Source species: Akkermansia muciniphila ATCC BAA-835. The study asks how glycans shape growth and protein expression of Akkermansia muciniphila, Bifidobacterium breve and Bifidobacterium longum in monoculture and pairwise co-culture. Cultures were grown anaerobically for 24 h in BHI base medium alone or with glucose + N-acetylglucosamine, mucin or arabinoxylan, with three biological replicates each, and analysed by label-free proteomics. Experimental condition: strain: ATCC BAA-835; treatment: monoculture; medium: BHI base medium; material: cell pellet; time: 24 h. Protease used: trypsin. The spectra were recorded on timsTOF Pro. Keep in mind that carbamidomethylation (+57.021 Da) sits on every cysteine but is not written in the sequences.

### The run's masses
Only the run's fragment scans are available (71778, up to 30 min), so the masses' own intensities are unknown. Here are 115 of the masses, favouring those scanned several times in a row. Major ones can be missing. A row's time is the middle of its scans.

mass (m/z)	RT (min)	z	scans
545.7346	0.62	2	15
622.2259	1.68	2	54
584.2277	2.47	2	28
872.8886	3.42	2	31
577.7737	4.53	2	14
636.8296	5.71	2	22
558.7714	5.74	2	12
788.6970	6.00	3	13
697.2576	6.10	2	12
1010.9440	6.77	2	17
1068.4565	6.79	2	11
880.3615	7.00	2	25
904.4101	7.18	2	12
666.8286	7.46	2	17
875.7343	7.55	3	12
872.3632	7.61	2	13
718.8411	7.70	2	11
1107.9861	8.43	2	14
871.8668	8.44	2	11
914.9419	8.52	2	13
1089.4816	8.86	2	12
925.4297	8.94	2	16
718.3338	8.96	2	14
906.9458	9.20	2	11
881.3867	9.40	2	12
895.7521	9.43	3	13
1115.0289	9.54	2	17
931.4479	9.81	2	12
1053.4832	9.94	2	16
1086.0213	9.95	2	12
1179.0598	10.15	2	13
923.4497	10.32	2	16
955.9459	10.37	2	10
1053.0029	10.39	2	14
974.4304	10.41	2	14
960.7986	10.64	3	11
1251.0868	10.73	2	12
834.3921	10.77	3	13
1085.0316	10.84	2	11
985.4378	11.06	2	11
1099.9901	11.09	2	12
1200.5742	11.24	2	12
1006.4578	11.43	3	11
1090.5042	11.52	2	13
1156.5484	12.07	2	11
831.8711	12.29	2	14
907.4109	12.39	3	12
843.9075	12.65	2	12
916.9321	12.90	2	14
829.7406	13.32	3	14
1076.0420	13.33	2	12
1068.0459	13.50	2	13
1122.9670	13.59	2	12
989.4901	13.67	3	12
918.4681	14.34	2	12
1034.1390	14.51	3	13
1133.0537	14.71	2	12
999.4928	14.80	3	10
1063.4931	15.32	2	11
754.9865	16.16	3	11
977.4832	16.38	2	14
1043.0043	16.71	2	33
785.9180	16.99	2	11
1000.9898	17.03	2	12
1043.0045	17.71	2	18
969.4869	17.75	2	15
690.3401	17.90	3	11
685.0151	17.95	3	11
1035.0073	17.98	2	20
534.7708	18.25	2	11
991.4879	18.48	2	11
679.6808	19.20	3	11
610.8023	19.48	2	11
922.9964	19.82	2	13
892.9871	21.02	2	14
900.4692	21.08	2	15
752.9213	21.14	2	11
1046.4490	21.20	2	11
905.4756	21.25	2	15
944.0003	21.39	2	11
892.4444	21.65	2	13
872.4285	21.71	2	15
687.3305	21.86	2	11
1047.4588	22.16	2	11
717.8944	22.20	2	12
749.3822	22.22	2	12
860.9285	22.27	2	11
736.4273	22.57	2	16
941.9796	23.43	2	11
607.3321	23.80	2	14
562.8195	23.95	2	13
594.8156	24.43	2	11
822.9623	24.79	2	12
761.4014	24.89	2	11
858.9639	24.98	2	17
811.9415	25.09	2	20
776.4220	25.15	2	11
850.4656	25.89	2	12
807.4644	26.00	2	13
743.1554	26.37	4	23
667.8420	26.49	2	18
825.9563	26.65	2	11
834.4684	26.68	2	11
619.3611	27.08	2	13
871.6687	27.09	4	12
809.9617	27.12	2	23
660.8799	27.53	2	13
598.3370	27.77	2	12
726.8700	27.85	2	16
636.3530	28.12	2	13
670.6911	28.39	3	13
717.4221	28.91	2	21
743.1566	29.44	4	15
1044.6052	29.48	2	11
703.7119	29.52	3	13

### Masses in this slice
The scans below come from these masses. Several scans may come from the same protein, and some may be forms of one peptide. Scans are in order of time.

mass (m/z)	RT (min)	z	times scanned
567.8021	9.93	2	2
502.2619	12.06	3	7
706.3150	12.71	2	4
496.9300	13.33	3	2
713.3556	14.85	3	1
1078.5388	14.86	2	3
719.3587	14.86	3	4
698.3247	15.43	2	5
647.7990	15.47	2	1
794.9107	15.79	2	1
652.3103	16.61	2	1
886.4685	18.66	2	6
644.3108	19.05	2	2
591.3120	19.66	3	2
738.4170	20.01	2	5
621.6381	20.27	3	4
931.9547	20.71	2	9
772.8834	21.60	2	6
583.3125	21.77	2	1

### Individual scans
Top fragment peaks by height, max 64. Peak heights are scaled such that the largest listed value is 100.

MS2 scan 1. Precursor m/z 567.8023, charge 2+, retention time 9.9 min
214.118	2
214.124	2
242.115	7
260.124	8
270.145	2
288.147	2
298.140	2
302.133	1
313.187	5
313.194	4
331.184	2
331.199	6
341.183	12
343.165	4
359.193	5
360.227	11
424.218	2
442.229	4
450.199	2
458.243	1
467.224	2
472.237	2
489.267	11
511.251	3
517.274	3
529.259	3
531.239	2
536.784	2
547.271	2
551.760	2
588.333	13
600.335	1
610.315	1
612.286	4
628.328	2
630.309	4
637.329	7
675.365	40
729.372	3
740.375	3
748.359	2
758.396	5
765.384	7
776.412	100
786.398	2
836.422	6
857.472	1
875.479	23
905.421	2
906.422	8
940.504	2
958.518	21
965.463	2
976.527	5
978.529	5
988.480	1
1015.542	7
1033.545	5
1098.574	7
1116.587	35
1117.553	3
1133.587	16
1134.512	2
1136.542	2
Proposed peptides: no confident match

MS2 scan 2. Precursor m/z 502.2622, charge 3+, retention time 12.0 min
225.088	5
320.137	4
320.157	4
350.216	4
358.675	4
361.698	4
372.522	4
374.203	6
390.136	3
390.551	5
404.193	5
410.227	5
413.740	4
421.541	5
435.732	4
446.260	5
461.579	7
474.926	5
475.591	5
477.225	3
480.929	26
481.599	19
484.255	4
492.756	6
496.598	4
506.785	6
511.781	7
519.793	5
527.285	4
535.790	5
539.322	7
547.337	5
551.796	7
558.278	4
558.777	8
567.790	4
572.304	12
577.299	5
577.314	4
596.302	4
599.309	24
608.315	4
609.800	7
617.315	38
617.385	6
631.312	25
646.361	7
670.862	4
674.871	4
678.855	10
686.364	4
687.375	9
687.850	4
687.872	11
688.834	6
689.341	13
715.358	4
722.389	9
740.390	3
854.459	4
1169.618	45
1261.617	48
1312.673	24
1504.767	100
Proposed peptides:
1) MTDRPLRPM[+15.9949]FPK (prob. 0.90)
Explained peaks: 687.38 is y11^2+; 435.73 is b7^2+; 484.26 is b8^2+; 1261.62 is b10; 631.31 is b10^2+; 374.20 is y3-17; 678.86 is y11-17^2+; 480.93 is p-64^3+; 496.60 is p-17^3+; 1504.77 is p; 687.87 is y11^2+ iso1

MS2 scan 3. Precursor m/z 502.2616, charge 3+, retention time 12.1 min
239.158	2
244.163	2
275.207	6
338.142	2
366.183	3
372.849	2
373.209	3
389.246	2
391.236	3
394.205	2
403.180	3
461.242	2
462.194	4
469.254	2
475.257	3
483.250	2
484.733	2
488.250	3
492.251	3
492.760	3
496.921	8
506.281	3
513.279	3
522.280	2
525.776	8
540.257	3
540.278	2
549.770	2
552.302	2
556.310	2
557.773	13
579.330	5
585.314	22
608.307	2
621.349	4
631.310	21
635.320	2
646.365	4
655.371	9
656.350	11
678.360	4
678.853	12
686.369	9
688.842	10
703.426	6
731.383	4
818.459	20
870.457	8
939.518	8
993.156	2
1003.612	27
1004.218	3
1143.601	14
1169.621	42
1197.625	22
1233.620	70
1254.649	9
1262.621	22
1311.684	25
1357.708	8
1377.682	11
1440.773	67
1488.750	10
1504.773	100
Proposed peptides:
1) MTDRPLRPM[+15.9949]FPK (prob. 0.90)
Explained peaks: 244.16 is y2; 391.24 is y3; 635.32 is y5; 579.33 is y9^2+; 870.46 is b7; 557.77 is b9^2+; 631.31 is b10^2+; 678.36 is y11-18^2+; 678.85 is y11-17^2+; 475.26 is b8-18^2+; 1504.77 is p

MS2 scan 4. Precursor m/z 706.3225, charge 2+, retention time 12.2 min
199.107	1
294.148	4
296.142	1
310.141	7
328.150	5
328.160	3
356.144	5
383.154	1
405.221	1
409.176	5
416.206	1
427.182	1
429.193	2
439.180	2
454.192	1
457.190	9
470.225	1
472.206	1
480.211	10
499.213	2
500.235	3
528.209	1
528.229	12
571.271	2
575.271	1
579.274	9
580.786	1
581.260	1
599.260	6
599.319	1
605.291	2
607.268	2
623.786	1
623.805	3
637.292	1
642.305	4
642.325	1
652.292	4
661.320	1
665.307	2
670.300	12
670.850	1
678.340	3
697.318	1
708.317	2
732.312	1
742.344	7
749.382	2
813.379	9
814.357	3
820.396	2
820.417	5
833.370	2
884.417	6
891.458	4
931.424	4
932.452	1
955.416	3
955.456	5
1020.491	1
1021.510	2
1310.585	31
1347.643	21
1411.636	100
Proposed peptides:
1) TPEEAAAYVADM[+15.9949]K (prob. 0.99)
Explained peaks: 294.15 is y2; 409.18 is y3; 480.21 is y4; 579.27 is y5; 742.34 is y6; 813.38 is y7; 884.42 is y8; 955.46 is y9; 607.27 is y11^2+; 1310.59 is y12; 199.11 is b2; 328.15 is b3; 457.19 is b4; 528.23 is b5; 599.26 is b6; 670.30 is b7; 833.37 is b8; 932.45 is b9; 678.34 is y6-64; 749.38 is y7-64; 820.42 is y8-64; 891.46 is y9-64; 1020.49 is y10-64; 575.27 is y11-64^2+; 310.14 is b3-18; 439.18 is b4-18; 581.26 is b6-18; 652.29 is b7-18; 500.24 is a5; 571.27 is a6; 642.31 is a7; 697.32 is p-18^2+; 1411.64 is p; 356.14 is internal-PEE; 427.18 is internal-PEEA

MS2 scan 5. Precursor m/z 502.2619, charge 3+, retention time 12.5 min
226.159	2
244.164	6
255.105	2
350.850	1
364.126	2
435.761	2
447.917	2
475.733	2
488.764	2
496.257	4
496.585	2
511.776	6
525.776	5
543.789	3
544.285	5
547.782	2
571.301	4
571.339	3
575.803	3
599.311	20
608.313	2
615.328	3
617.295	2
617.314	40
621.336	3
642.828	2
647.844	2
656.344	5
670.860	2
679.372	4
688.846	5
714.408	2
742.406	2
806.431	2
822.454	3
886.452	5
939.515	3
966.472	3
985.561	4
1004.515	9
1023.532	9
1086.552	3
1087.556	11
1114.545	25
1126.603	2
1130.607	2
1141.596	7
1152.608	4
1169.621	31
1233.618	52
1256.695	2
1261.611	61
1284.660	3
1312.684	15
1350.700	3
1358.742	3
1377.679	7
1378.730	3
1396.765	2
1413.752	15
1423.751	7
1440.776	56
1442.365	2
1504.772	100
Proposed peptides:
1) M[+15.9949]TDRPLRPMFPK (prob. 0.99)
Explained peaks: 244.16 is y2; 985.56 is y8; 571.34 is y9^2+; 1256.70 is y10; 679.37 is y11^2+; 886.45 is b7; 1114.55 is b9; 1261.61 is b10; 670.86 is y11-17^2+; 822.45 is b7-64; 966.47 is b8-17; 1086.55 is a9; 1233.62 is a10; 496.26 is p-18^3+; 496.59 is p-17^3+; 1504.77 is p

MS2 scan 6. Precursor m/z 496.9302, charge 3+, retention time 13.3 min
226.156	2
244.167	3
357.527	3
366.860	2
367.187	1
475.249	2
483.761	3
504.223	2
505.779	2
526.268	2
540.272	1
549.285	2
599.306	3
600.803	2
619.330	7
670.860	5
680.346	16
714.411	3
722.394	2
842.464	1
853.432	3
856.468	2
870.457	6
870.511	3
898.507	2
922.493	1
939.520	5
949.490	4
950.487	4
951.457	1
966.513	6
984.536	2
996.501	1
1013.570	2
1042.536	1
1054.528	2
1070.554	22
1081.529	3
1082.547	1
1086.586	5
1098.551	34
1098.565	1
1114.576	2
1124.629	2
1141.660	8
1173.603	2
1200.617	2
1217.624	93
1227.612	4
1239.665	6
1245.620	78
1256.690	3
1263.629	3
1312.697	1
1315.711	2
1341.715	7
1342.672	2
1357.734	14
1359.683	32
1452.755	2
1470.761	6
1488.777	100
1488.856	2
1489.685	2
Relative to scan 3, this peptide measures about 15.99 Da lighter. The peaks in common include that scan's b7 and y2. Shifted by that mass: scan 3's y5 to 619.33.
Proposed peptides:
1) MTDRPLRPMFPK (prob. 0.99)
Explained peaks: 244.17 is y2; 619.33 is y5; 1141.66 is y9; 1256.69 is y10; 1357.73 is y11; 504.22 is b4; 870.46 is b7; 1098.55 is b9; 1245.62 is b10; 1342.67 is b11; 226.16 is y2-18; 1124.63 is y9-17; 1239.67 is y10-17; 670.86 is y11-17^2+; 853.43 is b7-17; 950.49 is b8-17; 475.25 is b8-18^2+; 1081.53 is b9-17; 1227.61 is b10-18; 842.46 is a7; 1070.55 is a9; 1217.62 is a10; 1488.78 is p

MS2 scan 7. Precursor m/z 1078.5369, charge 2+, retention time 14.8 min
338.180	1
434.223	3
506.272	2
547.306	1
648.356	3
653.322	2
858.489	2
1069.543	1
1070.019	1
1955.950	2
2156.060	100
Proposed peptides:
1) SIHSVECNVGTNPITIETGK (prob. 0.90)
Explained peaks: 434.22 is y4; 547.31 is y5; 648.36 is y6; 858.49 is y8; 1955.95 is y18; 338.18 is b3; 653.32 is b6; 506.27 is b5-18; 1070.02 is p-17^2+; 2156.06 is p

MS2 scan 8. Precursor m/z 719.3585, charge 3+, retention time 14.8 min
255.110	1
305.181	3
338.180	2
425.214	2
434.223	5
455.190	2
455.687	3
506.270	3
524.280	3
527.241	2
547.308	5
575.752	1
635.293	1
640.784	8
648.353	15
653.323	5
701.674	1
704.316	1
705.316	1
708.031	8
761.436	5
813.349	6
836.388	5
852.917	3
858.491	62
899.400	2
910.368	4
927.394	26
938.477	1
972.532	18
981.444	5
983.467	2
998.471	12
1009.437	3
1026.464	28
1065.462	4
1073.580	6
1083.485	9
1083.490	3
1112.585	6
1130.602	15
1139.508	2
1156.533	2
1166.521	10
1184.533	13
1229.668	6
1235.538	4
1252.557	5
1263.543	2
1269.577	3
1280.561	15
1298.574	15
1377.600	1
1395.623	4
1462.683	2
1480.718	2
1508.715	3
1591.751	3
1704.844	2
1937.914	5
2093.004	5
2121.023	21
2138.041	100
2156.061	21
The same neutral mass as scan 7, in a different charge state and at about the same time. The peaks in common include that scan's b3, b6, y4, y5, y6 and y8.
Proposed peptides:
1) SIHSVECNVGTNPITIETGK (prob. 0.99)
Explained peaks: 305.18 is y3; 434.22 is y4; 547.31 is y5; 648.35 is y6; 761.44 is y7; 858.49 is y8; 972.53 is y9; 1073.58 is y10; 1130.60 is y11; 1229.67 is y12; 338.18 is b3; 425.21 is b4; 524.28 is b5; 653.32 is b6; 813.35 is b7; 927.39 is b8; 1026.46 is b9; 1083.49 is b10; 1184.53 is b11; 1298.57 is b12; 1395.62 is b13; 1508.72 is b14; 1112.59 is y11-18; 1937.91 is y18-18; 506.27 is b5-18; 910.37 is b8-17; 455.69 is b8-17^2+; 1009.44 is b9-17; 1166.52 is b11-18; 1280.56 is b12-18; 640.78 is b12-18^2+; 1591.75 is b15-18; 1704.84 is b16-18; 852.92 is b16-18^2+; 899.40 is a8; 998.47 is a9; 1156.53 is a11; 1480.72 is a14; 2156.06 is p

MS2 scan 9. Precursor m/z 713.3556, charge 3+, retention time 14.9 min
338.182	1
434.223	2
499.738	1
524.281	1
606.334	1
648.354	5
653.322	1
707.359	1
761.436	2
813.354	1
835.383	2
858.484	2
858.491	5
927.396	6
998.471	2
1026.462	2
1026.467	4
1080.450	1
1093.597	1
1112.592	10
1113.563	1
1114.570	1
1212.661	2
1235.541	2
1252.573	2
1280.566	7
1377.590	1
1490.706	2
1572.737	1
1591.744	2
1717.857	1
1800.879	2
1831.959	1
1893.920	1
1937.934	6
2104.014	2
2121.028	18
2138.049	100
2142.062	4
Compared with scan 8, the neutral mass is about 18.01 Da lighter. The peaks in common include scan 8's b6, b7, b8, b9, y4, y6, y7 and y8. Shifted by that mass: that scan's b12 to 1280.57, b14 to 1490.71, y11 to 1112.59.
Proposed peptides:
1) SIHSVECNVGT[-18.0106]NPITIETGK (prob. 0.85)
Explained peaks: 434.22 is y4; 648.35 is y6; 761.44 is y7; 858.49 is y8; 1112.59 is y11; 606.33 is y12^2+; 1800.88 is y17; 1937.93 is y18; 338.18 is b3; 524.28 is b5; 653.32 is b6; 813.35 is b7; 927.40 is b8; 1026.47 is b9; 1280.57 is b12; 1490.71 is b14; 1591.74 is b15; 998.47 is a9; 1252.57 is a12; 2138.05 is p

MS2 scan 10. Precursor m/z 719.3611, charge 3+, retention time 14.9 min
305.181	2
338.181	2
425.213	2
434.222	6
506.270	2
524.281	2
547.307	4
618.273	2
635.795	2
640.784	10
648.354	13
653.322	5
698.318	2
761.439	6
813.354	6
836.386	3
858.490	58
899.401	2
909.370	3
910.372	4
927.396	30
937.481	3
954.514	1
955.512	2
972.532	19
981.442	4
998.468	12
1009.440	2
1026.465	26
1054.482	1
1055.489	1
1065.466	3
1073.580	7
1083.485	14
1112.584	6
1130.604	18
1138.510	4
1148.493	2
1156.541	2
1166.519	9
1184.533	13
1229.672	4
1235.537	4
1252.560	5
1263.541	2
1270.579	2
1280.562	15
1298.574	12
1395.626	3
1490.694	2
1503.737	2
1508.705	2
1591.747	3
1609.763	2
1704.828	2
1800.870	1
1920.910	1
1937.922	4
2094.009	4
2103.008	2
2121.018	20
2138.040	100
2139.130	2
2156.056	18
The same neutral mass as scan 7, in a different charge state and at about the same time. Shared peaks include scan 7's b3, b6, y4, y5, y6 and y8.
Proposed peptides:
1) SIHSVECNVGTNPITIETGK (prob. 0.99)
Explained peaks: 305.18 is y3; 434.22 is y4; 547.31 is y5; 648.35 is y6; 761.44 is y7; 858.49 is y8; 972.53 is y9; 1073.58 is y10; 1130.60 is y11; 1229.67 is y12; 1503.74 is y14; 338.18 is b3; 425.21 is b4; 524.28 is b5; 653.32 is b6; 813.35 is b7; 927.40 is b8; 1026.47 is b9; 1083.49 is b10; 1184.53 is b11; 1298.57 is b12; 1395.63 is b13; 698.32 is b13^2+; 1508.71 is b14; 1609.76 is b15; 954.51 is y9-18; 955.51 is y9-17; 1112.58 is y11-18; 1800.87 is y17-18; 1937.92 is y18-18; 506.27 is b5-18; 910.37 is b8-17; 1009.44 is b9-17; 1065.47 is b10-18; 1166.52 is b11-18; 1280.56 is b12-18; 640.78 is b12-18^2+; 1490.69 is b14-18; 1591.75 is b15-18; 1704.83 is b16-18; 899.40 is a8; 998.47 is a9; 1055.49 is a10; 1156.54 is a11; 1270.58 is a12; 2156.06 is p

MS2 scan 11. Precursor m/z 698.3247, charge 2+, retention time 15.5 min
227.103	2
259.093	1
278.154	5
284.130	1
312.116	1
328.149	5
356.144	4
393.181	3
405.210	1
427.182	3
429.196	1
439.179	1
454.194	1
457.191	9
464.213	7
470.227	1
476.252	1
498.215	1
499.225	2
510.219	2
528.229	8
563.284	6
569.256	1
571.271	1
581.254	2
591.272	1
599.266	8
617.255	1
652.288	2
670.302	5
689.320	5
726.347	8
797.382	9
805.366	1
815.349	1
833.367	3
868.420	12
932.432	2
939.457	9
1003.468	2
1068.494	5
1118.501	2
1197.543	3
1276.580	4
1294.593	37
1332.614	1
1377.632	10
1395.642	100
Relative to scan 4, the neutral mass is about 16.00 Da lighter. The peaks in common include scan 4's b3, b4, b5, b6, b7, b8 and b9. Shifted by that mass: scan 4's y2 to 278.15, y3 to 393.18, y4 to 464.21, y5 to 563.28, y6 to 726.35.
Proposed peptides:
1) TPEEAAAYVADMK (prob. 0.99)
Explained peaks: 278.15 is y2; 393.18 is y3; 464.21 is y4; 563.28 is y5; 726.35 is y6; 797.38 is y7; 868.42 is y8; 939.46 is y9; 470.23 is y9^2+; 1068.49 is y10; 1197.54 is y11; 1294.59 is y12; 328.15 is b3; 457.19 is b4; 528.23 is b5; 599.27 is b6; 670.30 is b7; 833.37 is b8; 932.43 is b9; 1003.47 is b10; 1118.50 is b11; 1276.58 is y12-18; 439.18 is b4-18; 510.22 is b5-18; 581.25 is b6-18; 652.29 is b7-18; 815.35 is b8-18; 429.20 is a4; 571.27 is a6; 805.37 is a8; 689.32 is p-18^2+; 1395.64 is p; 227.10 is internal-PE; 259.09 is internal-EE; 356.14 is internal-PEE; 405.21 is internal-AAYV; 427.18 is internal-PEEA; 498.22 is internal-PEEAA; 569.26 is internal-PEEAAA

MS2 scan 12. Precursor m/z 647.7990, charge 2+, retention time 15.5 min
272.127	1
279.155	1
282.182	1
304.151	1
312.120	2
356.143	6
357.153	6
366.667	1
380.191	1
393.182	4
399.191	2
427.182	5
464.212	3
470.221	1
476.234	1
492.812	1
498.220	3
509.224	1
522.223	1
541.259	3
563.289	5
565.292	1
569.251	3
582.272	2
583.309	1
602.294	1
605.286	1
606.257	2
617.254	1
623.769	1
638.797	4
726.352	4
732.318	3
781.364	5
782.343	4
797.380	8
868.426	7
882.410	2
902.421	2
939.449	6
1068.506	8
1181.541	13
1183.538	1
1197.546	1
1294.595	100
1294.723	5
Against scan 11, the neutral mass is about 101.05 Da lighter. Shared peaks include scan 11's y4, y5, y6, y7, y8, y9, y10 and y11. Moved by the same mass: that scan's b4 to 356.14 (b3 here), b5 to 427.18 (b4 here), b6 to 498.22 (b5 here), b7 to 569.25 (b6 here), b8 to 732.32 (b7 here).
Proposed peptides:
1) PEEAAAYVADMK (prob. 0.99)
Explained peaks: 393.18 is y3; 464.21 is y4; 563.29 is y5; 726.35 is y6; 797.38 is y7; 399.19 is y7^2+; 868.43 is y8; 939.45 is y9; 1068.51 is y10; 1197.55 is y11; 356.14 is b3; 427.18 is b4; 498.22 is b5; 569.25 is b6; 732.32 is b7; 902.42 is b9; 470.22 is a5; 541.26 is a6; 638.80 is p-18^2+; 1294.60 is p

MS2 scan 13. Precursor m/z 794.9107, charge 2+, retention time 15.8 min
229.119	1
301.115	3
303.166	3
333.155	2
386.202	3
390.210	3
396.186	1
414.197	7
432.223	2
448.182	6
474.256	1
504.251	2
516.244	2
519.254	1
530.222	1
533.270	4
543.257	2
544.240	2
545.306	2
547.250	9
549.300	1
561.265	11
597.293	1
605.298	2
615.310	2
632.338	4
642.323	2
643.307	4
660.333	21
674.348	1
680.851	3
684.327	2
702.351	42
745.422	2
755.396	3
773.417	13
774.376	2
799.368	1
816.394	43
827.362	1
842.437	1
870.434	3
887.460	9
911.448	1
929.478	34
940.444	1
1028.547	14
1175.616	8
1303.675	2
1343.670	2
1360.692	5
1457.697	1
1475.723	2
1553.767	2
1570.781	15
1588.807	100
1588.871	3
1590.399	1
Proposed peptides:
1) IDGQFVINPTNSQR (prob. 0.90)
Explained peaks: 390.21 is y3; 504.25 is y4; 605.30 is y5; 702.35 is y6; 816.39 is y7; 929.48 is y8; 1028.55 is y9; 1175.62 is y10; 1303.68 is y11; 1360.69 is y12; 680.85 is y12^2+; 1475.72 is y13; 229.12 is b2; 414.20 is b4; 561.27 is b5; 660.33 is b6; 773.42 is b7; 887.46 is b8; 799.37 is y7-17; 1343.67 is y12-17; 396.19 is b4-18; 543.26 is b5-18; 544.24 is b5-17; 642.32 is b6-18; 643.31 is b6-17; 870.43 is b8-17; 386.20 is a4; 533.27 is a5; 632.34 is a6; 745.42 is a7; 1588.81 is p; 301.12 is internal-DGQ; 333.16 is internal-GQF; 432.22 is internal-GQFV; 448.18 is internal-DGQF

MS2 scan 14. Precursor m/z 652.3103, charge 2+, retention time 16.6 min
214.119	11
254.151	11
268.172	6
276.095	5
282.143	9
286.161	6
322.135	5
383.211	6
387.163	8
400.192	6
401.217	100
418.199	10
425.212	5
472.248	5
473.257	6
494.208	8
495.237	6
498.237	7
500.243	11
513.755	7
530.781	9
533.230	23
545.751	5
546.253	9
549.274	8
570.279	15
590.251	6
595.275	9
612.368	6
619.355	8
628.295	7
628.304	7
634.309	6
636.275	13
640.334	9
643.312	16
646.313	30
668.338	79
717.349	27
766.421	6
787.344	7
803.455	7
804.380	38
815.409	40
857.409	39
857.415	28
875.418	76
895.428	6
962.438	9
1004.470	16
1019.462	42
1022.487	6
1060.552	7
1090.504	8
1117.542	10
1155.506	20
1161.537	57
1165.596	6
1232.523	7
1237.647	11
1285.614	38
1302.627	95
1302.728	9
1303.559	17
Proposed peptides:
1) AAAAGM[+15.9949]FPGGYFK (prob. 0.99)
Explained peaks: 668.34 is y6; 815.41 is y7; 962.44 is y8; 1019.46 is y9; 1090.50 is y10; 545.75 is y10^2+; 1161.54 is y11; 214.12 is b3; 636.28 is b7; 513.76 is y10-64^2+; 425.21 is b6-64; 643.31 is p-18^2+

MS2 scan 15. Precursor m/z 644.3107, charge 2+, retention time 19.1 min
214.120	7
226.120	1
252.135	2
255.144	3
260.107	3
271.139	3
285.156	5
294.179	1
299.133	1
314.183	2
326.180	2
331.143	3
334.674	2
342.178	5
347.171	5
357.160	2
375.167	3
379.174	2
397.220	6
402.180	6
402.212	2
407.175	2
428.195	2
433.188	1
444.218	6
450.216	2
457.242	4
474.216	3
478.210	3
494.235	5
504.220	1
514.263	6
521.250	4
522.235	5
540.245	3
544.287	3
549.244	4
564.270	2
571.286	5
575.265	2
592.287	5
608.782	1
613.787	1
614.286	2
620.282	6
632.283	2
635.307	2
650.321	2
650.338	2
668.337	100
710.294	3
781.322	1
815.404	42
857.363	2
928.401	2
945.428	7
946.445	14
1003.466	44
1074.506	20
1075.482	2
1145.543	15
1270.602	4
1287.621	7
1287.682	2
Against scan 14, the neutral mass is about 16.00 Da lighter. Recurring here: that scan's b3, y6 and y7. Shifted by that mass: that scan's b7 to 620.28, y8 to 946.45, y9 to 1003.47, y10 to 1074.51, y11 to 1145.54.
Proposed peptides:
1) AAAAGMFPGGYFK (prob. 0.99)
Explained peaks: 294.18 is y2; 457.24 is y3; 514.26 is y4; 571.29 is y5; 668.34 is y6; 334.67 is y6^2+; 815.40 is y7; 946.45 is y8; 1003.47 is y9; 1074.51 is y10; 1145.54 is y11; 214.12 is b3; 285.16 is b4; 342.18 is b5; 620.28 is b7; 314.18 is a5; 592.29 is a7; 635.31 is p-18^2+; 1287.62 is p; 260.11 is internal-AGM; 271.14 is internal-AAAG; 331.14 is internal-AAGM; 375.17 is internal-PGGY; 407.18 is internal-AGMF; 433.19 is internal-GMFP; 522.24 is internal-PGGYF

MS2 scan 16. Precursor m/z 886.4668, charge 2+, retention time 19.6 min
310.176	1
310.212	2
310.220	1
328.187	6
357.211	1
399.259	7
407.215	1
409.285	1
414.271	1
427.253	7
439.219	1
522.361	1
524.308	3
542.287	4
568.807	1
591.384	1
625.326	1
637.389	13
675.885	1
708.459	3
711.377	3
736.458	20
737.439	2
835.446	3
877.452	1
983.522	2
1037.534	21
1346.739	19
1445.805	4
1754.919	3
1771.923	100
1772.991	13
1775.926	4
Proposed peptides:
1) VKEGQTFFPLSVEYK (prob. 0.90)
Explained peaks: 310.18 is y2; 439.22 is y3; 625.33 is y5; 835.45 is y7; 357.21 is b3; 542.29 is b5; 877.45 is p-18^2+; 1771.92 is p
Likely also present: VLDVPLVPGATPAPQGNK [z=2] - 328.19 is b3; 427.25 is b4; 524.31 is b5; 637.39 is b6; 711.38 is y7; 736.46 is b7; 1037.53 is y11; 1346.74 is y14; 1445.81 is y15

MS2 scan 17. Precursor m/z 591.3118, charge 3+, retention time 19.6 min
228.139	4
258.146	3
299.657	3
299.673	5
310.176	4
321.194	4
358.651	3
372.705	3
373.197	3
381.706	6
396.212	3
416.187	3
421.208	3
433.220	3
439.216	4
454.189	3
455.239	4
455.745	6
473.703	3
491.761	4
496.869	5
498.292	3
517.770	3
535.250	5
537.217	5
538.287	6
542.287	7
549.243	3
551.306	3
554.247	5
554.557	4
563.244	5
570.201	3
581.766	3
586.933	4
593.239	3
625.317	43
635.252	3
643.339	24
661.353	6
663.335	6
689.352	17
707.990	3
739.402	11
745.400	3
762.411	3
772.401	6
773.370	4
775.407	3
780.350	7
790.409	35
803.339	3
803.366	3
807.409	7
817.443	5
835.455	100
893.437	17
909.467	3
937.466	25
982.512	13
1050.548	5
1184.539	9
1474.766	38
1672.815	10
The same neutral mass as scan 16, in a different charge state and at about the same time. The peaks in common include scan 16's b5, y2, y3, y5 and y7.
Proposed peptides:
1) VKEGQTFFPLSVEYK (prob. 0.99)
Explained peaks: 310.18 is y2; 439.22 is y3; 538.29 is y4; 625.32 is y5; 835.46 is y7; 982.51 is y8; 491.76 is y8^2+; 542.29 is b5; 643.34 is b6; 790.41 is b7; 937.47 is b8; 517.77 is b9^2+; 421.21 is y3-18; 817.44 is y7-18; 772.40 is b7-18; 773.37 is b7-17; 762.41 is a7; 258.15 is internal-KE; 689.35 is internal-PLSVEY

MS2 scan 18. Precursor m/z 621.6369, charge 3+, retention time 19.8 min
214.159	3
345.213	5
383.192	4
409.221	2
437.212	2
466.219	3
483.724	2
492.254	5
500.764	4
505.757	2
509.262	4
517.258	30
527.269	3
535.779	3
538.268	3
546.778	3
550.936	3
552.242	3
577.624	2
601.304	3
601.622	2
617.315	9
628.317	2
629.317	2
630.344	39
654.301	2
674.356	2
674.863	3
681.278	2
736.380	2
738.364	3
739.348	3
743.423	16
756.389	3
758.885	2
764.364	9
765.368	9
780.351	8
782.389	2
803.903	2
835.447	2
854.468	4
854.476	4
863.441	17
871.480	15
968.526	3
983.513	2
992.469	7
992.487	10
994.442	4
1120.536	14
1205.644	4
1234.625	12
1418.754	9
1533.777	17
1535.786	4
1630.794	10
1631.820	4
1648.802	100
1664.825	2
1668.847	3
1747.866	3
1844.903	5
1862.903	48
Proposed peptides:
1) DVDN[+0.9840]ALHEVIQTWGHK (prob. 0.95)
Explained peaks: 527.27 is y4; 628.32 is y5; 968.53 is y8; 1234.63 is y10; 674.36 is y11^2+; 1418.75 is y12; 1533.78 is y13; 1648.80 is y14; 1747.87 is y15; 994.44 is b9; 509.26 is y4-18; 738.36 is y6-18; 739.35 is y6-17; 1630.79 is y14-18; 1862.90 is p; 437.21 is internal-N[+0.9840]ALH; 674.86 is y11^2+ iso1

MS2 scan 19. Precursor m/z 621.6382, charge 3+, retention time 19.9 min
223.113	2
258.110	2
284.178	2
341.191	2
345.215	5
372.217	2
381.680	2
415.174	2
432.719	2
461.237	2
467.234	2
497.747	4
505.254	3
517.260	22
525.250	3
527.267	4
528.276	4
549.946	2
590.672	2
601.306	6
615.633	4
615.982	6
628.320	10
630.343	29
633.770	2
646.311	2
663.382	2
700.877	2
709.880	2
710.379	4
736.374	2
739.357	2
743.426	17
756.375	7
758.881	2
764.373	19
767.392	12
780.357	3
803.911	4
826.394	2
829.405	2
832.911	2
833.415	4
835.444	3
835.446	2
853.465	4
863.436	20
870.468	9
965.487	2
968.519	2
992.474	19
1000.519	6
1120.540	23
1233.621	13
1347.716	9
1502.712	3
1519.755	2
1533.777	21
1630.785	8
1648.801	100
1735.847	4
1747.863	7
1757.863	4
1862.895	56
Same precursor as scan 18 and at about the same time. The peaks in common include scan 18's y4, y5, y8, y13, y14 and y15.
Proposed peptides:
1) DVDN[+0.9840]ALHEVIQTWGHK (prob. 0.98)
Explained peaks: 341.19 is y3; 527.27 is y4; 628.32 is y5; 756.38 is y6; 968.52 is y8; 1347.72 is y11; 709.88 is y12^2+; 1533.78 is y13; 767.39 is y13^2+; 1648.80 is y14; 1747.86 is y15; 739.36 is y6-17; 700.88 is y12-18^2+; 758.88 is y13-17^2+; 1630.79 is y14-18; 615.63 is p-18^3+; 1862.90 is p

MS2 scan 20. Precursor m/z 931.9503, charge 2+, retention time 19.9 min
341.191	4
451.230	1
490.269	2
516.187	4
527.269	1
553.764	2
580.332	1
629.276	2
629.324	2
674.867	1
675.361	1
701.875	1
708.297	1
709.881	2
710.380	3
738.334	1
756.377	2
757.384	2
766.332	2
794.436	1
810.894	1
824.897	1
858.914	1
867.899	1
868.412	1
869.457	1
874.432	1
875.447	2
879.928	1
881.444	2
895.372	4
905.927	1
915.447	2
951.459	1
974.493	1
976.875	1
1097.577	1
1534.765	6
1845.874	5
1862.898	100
The same neutral mass as scan 19, in a different charge state and at about the same time. The peaks in common include that scan's y3, y4, y6 and y12^2+.
Proposed peptides:
1) DVDN[+0.9840]ALHEVIQTWGHK (prob. 0.95)
Explained peaks: 341.19 is y3; 527.27 is y4; 756.38 is y6; 869.46 is y7; 1097.58 is y9; 709.88 is y12^2+; 824.90 is y14^2+; 874.43 is y15^2+; 516.19 is b5; 629.28 is b6; 766.33 is b7; 895.37 is b8; 858.91 is b15^2+; 738.33 is a7; 1862.90 is p; 710.38 is y12^2+ iso1

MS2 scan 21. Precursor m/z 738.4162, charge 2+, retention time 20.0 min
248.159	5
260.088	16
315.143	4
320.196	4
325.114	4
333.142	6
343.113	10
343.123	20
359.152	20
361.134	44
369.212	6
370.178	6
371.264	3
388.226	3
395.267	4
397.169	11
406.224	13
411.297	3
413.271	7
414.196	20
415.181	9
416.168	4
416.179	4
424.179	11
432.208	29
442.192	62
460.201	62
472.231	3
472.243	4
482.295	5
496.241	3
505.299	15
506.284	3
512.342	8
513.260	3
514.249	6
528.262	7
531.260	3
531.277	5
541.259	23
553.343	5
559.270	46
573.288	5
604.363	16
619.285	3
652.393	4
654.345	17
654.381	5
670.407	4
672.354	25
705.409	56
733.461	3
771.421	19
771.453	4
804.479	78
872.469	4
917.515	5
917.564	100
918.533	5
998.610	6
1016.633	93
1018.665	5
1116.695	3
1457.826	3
Proposed peptides:
1) SGDTVVLVTVVSATK (prob. 0.99)
Explained peaks: 248.16 is y2; 406.22 is y4; 505.30 is y5; 604.36 is y6; 705.41 is y7; 804.48 is y8; 917.56 is y9; 1016.63 is y10; 260.09 is b3; 361.13 is b4; 460.20 is b5; 559.27 is b6; 672.35 is b7; 771.42 is b8; 872.47 is b9; 343.12 is b4-18; 442.19 is b5-18; 541.26 is b6-18; 654.35 is b7-18; 333.14 is a4; 432.21 is a5; 531.28 is a6; 411.30 is internal-VVLV; 413.27 is internal-TVVL

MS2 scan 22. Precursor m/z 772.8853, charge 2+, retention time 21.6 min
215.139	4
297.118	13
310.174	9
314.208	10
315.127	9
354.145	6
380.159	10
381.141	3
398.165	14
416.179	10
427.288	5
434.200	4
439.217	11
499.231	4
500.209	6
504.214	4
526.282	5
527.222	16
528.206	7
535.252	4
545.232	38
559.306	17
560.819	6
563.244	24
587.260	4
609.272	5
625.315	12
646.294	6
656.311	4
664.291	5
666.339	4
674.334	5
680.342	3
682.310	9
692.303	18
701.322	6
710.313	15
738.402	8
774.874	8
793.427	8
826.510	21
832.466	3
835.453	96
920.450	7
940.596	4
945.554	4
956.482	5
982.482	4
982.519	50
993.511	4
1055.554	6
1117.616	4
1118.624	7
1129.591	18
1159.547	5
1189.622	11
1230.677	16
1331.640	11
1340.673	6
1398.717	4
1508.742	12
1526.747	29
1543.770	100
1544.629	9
Against scan 17, this peptide measures about 227.16 Da lighter. Shared peaks include that scan's y2, y3, y5, y7 and y8. Shifted by that mass: scan 17's b5 to 315.13 (b3 here), b6 to 416.18 (b4 here), b7 to 563.24 (b5 here), b8 to 710.31 (b6 here).
Proposed peptides:
1) EGQTFFPLSVEYK (prob. 0.99)
Explained peaks: 310.17 is y2; 439.22 is y3; 625.32 is y5; 738.40 is y6; 835.45 is y7; 982.52 is y8; 1129.59 is y9; 315.13 is b3; 416.18 is b4; 563.24 is b5; 710.31 is b6; 920.45 is b8; 1340.67 is y11-18; 297.12 is b3-18; 398.17 is b4-18; 545.23 is b5-18; 692.30 is b6-18; 535.25 is a5; 434.20 is internal-GQTF; 526.28 is internal-PLSVE

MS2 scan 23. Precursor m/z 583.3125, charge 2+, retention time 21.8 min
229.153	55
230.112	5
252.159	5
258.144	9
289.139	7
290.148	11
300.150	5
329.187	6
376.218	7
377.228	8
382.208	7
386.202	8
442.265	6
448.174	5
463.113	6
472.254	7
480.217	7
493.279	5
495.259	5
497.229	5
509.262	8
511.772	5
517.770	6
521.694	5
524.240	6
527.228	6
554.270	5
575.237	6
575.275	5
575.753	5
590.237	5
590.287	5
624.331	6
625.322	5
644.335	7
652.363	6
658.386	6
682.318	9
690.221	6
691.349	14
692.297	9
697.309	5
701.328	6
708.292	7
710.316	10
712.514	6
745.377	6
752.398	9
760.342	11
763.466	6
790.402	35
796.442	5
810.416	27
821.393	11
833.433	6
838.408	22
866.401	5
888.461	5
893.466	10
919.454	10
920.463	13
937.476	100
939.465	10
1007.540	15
Against scan 17, the neutral mass is about 606.30 Da lighter. Shared peaks include scan 17's b7, b8 and b9^2+. Shifted by that mass: scan 17's y7 to 229.15 (y2 here), y8 to 376.22 (y3 here).
Proposed peptides:
1) VKEGQTFFPL (prob. 0.95)
Explained peaks: 229.15 is y2; 376.22 is y3; 624.33 is y5; 752.40 is y6; 790.40 is b7; 937.48 is b8; 517.77 is b9^2+; 625.32 is b6-18; 919.45 is b8-18; 920.46 is b8-17; 509.26 is b9-17^2+

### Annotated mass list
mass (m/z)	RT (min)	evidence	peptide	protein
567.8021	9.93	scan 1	unlabelled	-
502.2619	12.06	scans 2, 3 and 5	M[+15.9949]TDRPLRPMFPK	pnp
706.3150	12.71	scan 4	TPEEAAAYVADM[+15.9949]K	assimilatory sulfite reductase (NADPH) (B2UPJ1)
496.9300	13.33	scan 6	MTDRPLRPMFPK	pnp
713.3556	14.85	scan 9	SIHSVECNVGT[-18.0106]NPITIETGK	pnp
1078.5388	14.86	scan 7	SIHSVECNVGTNPITIETGK	pnp
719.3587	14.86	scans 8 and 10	SIHSVECNVGTNPITIETGK	pnp
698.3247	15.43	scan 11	TPEEAAAYVADMK	assimilatory sulfite reductase (NADPH) (B2UPJ1)
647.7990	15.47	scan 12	PEEAAAYVADMK	assimilatory sulfite reductase (NADPH) (B2UPJ1)
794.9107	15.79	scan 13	IDGQFVINPTNSQR	pnp
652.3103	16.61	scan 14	AAAAGM[+15.9949]FPGGYFK	pnp
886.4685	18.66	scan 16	VKEGQTFFPLSVEYK	pnp
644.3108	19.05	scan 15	AAAAGMFPGGYFK	pnp
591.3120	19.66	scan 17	VKEGQTFFPLSVEYK	pnp
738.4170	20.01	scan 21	SGDTVVLVTVVSATK	pnp
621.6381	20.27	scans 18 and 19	DVDN[+0.9840]ALHEVIQTWGHK	assimilatory sulfite reductase (NADPH) (B2UPJ1)
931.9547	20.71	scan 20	DVDN[+0.9840]ALHEVIQTWGHK	assimilatory sulfite reductase (NADPH) (B2UPJ1)
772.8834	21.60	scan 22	EGQTFFPLSVEYK	pnp
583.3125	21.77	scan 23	VKEGQTFFPL	pnp

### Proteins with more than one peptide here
- Scans 2, 3, 5, 6, 7, 8, 9, 10, 13, 14, 15, 16, 17, 21, 22 and 23: 8 peptides of Polyribonucleotide nucleotidyltransferase (pnp, B2UNA9). These scans cover residues 2-21, 34-63, 66-78, 93-104 and 156-169 of its 714 residues.
- Scans 4, 11, 12, 18, 19 and 20: 3 peptides of assimilatory sulfite reductase (NADPH) (Amuc_0631, B2UPJ1). These scans cover residues 338-366 of its 376 residues.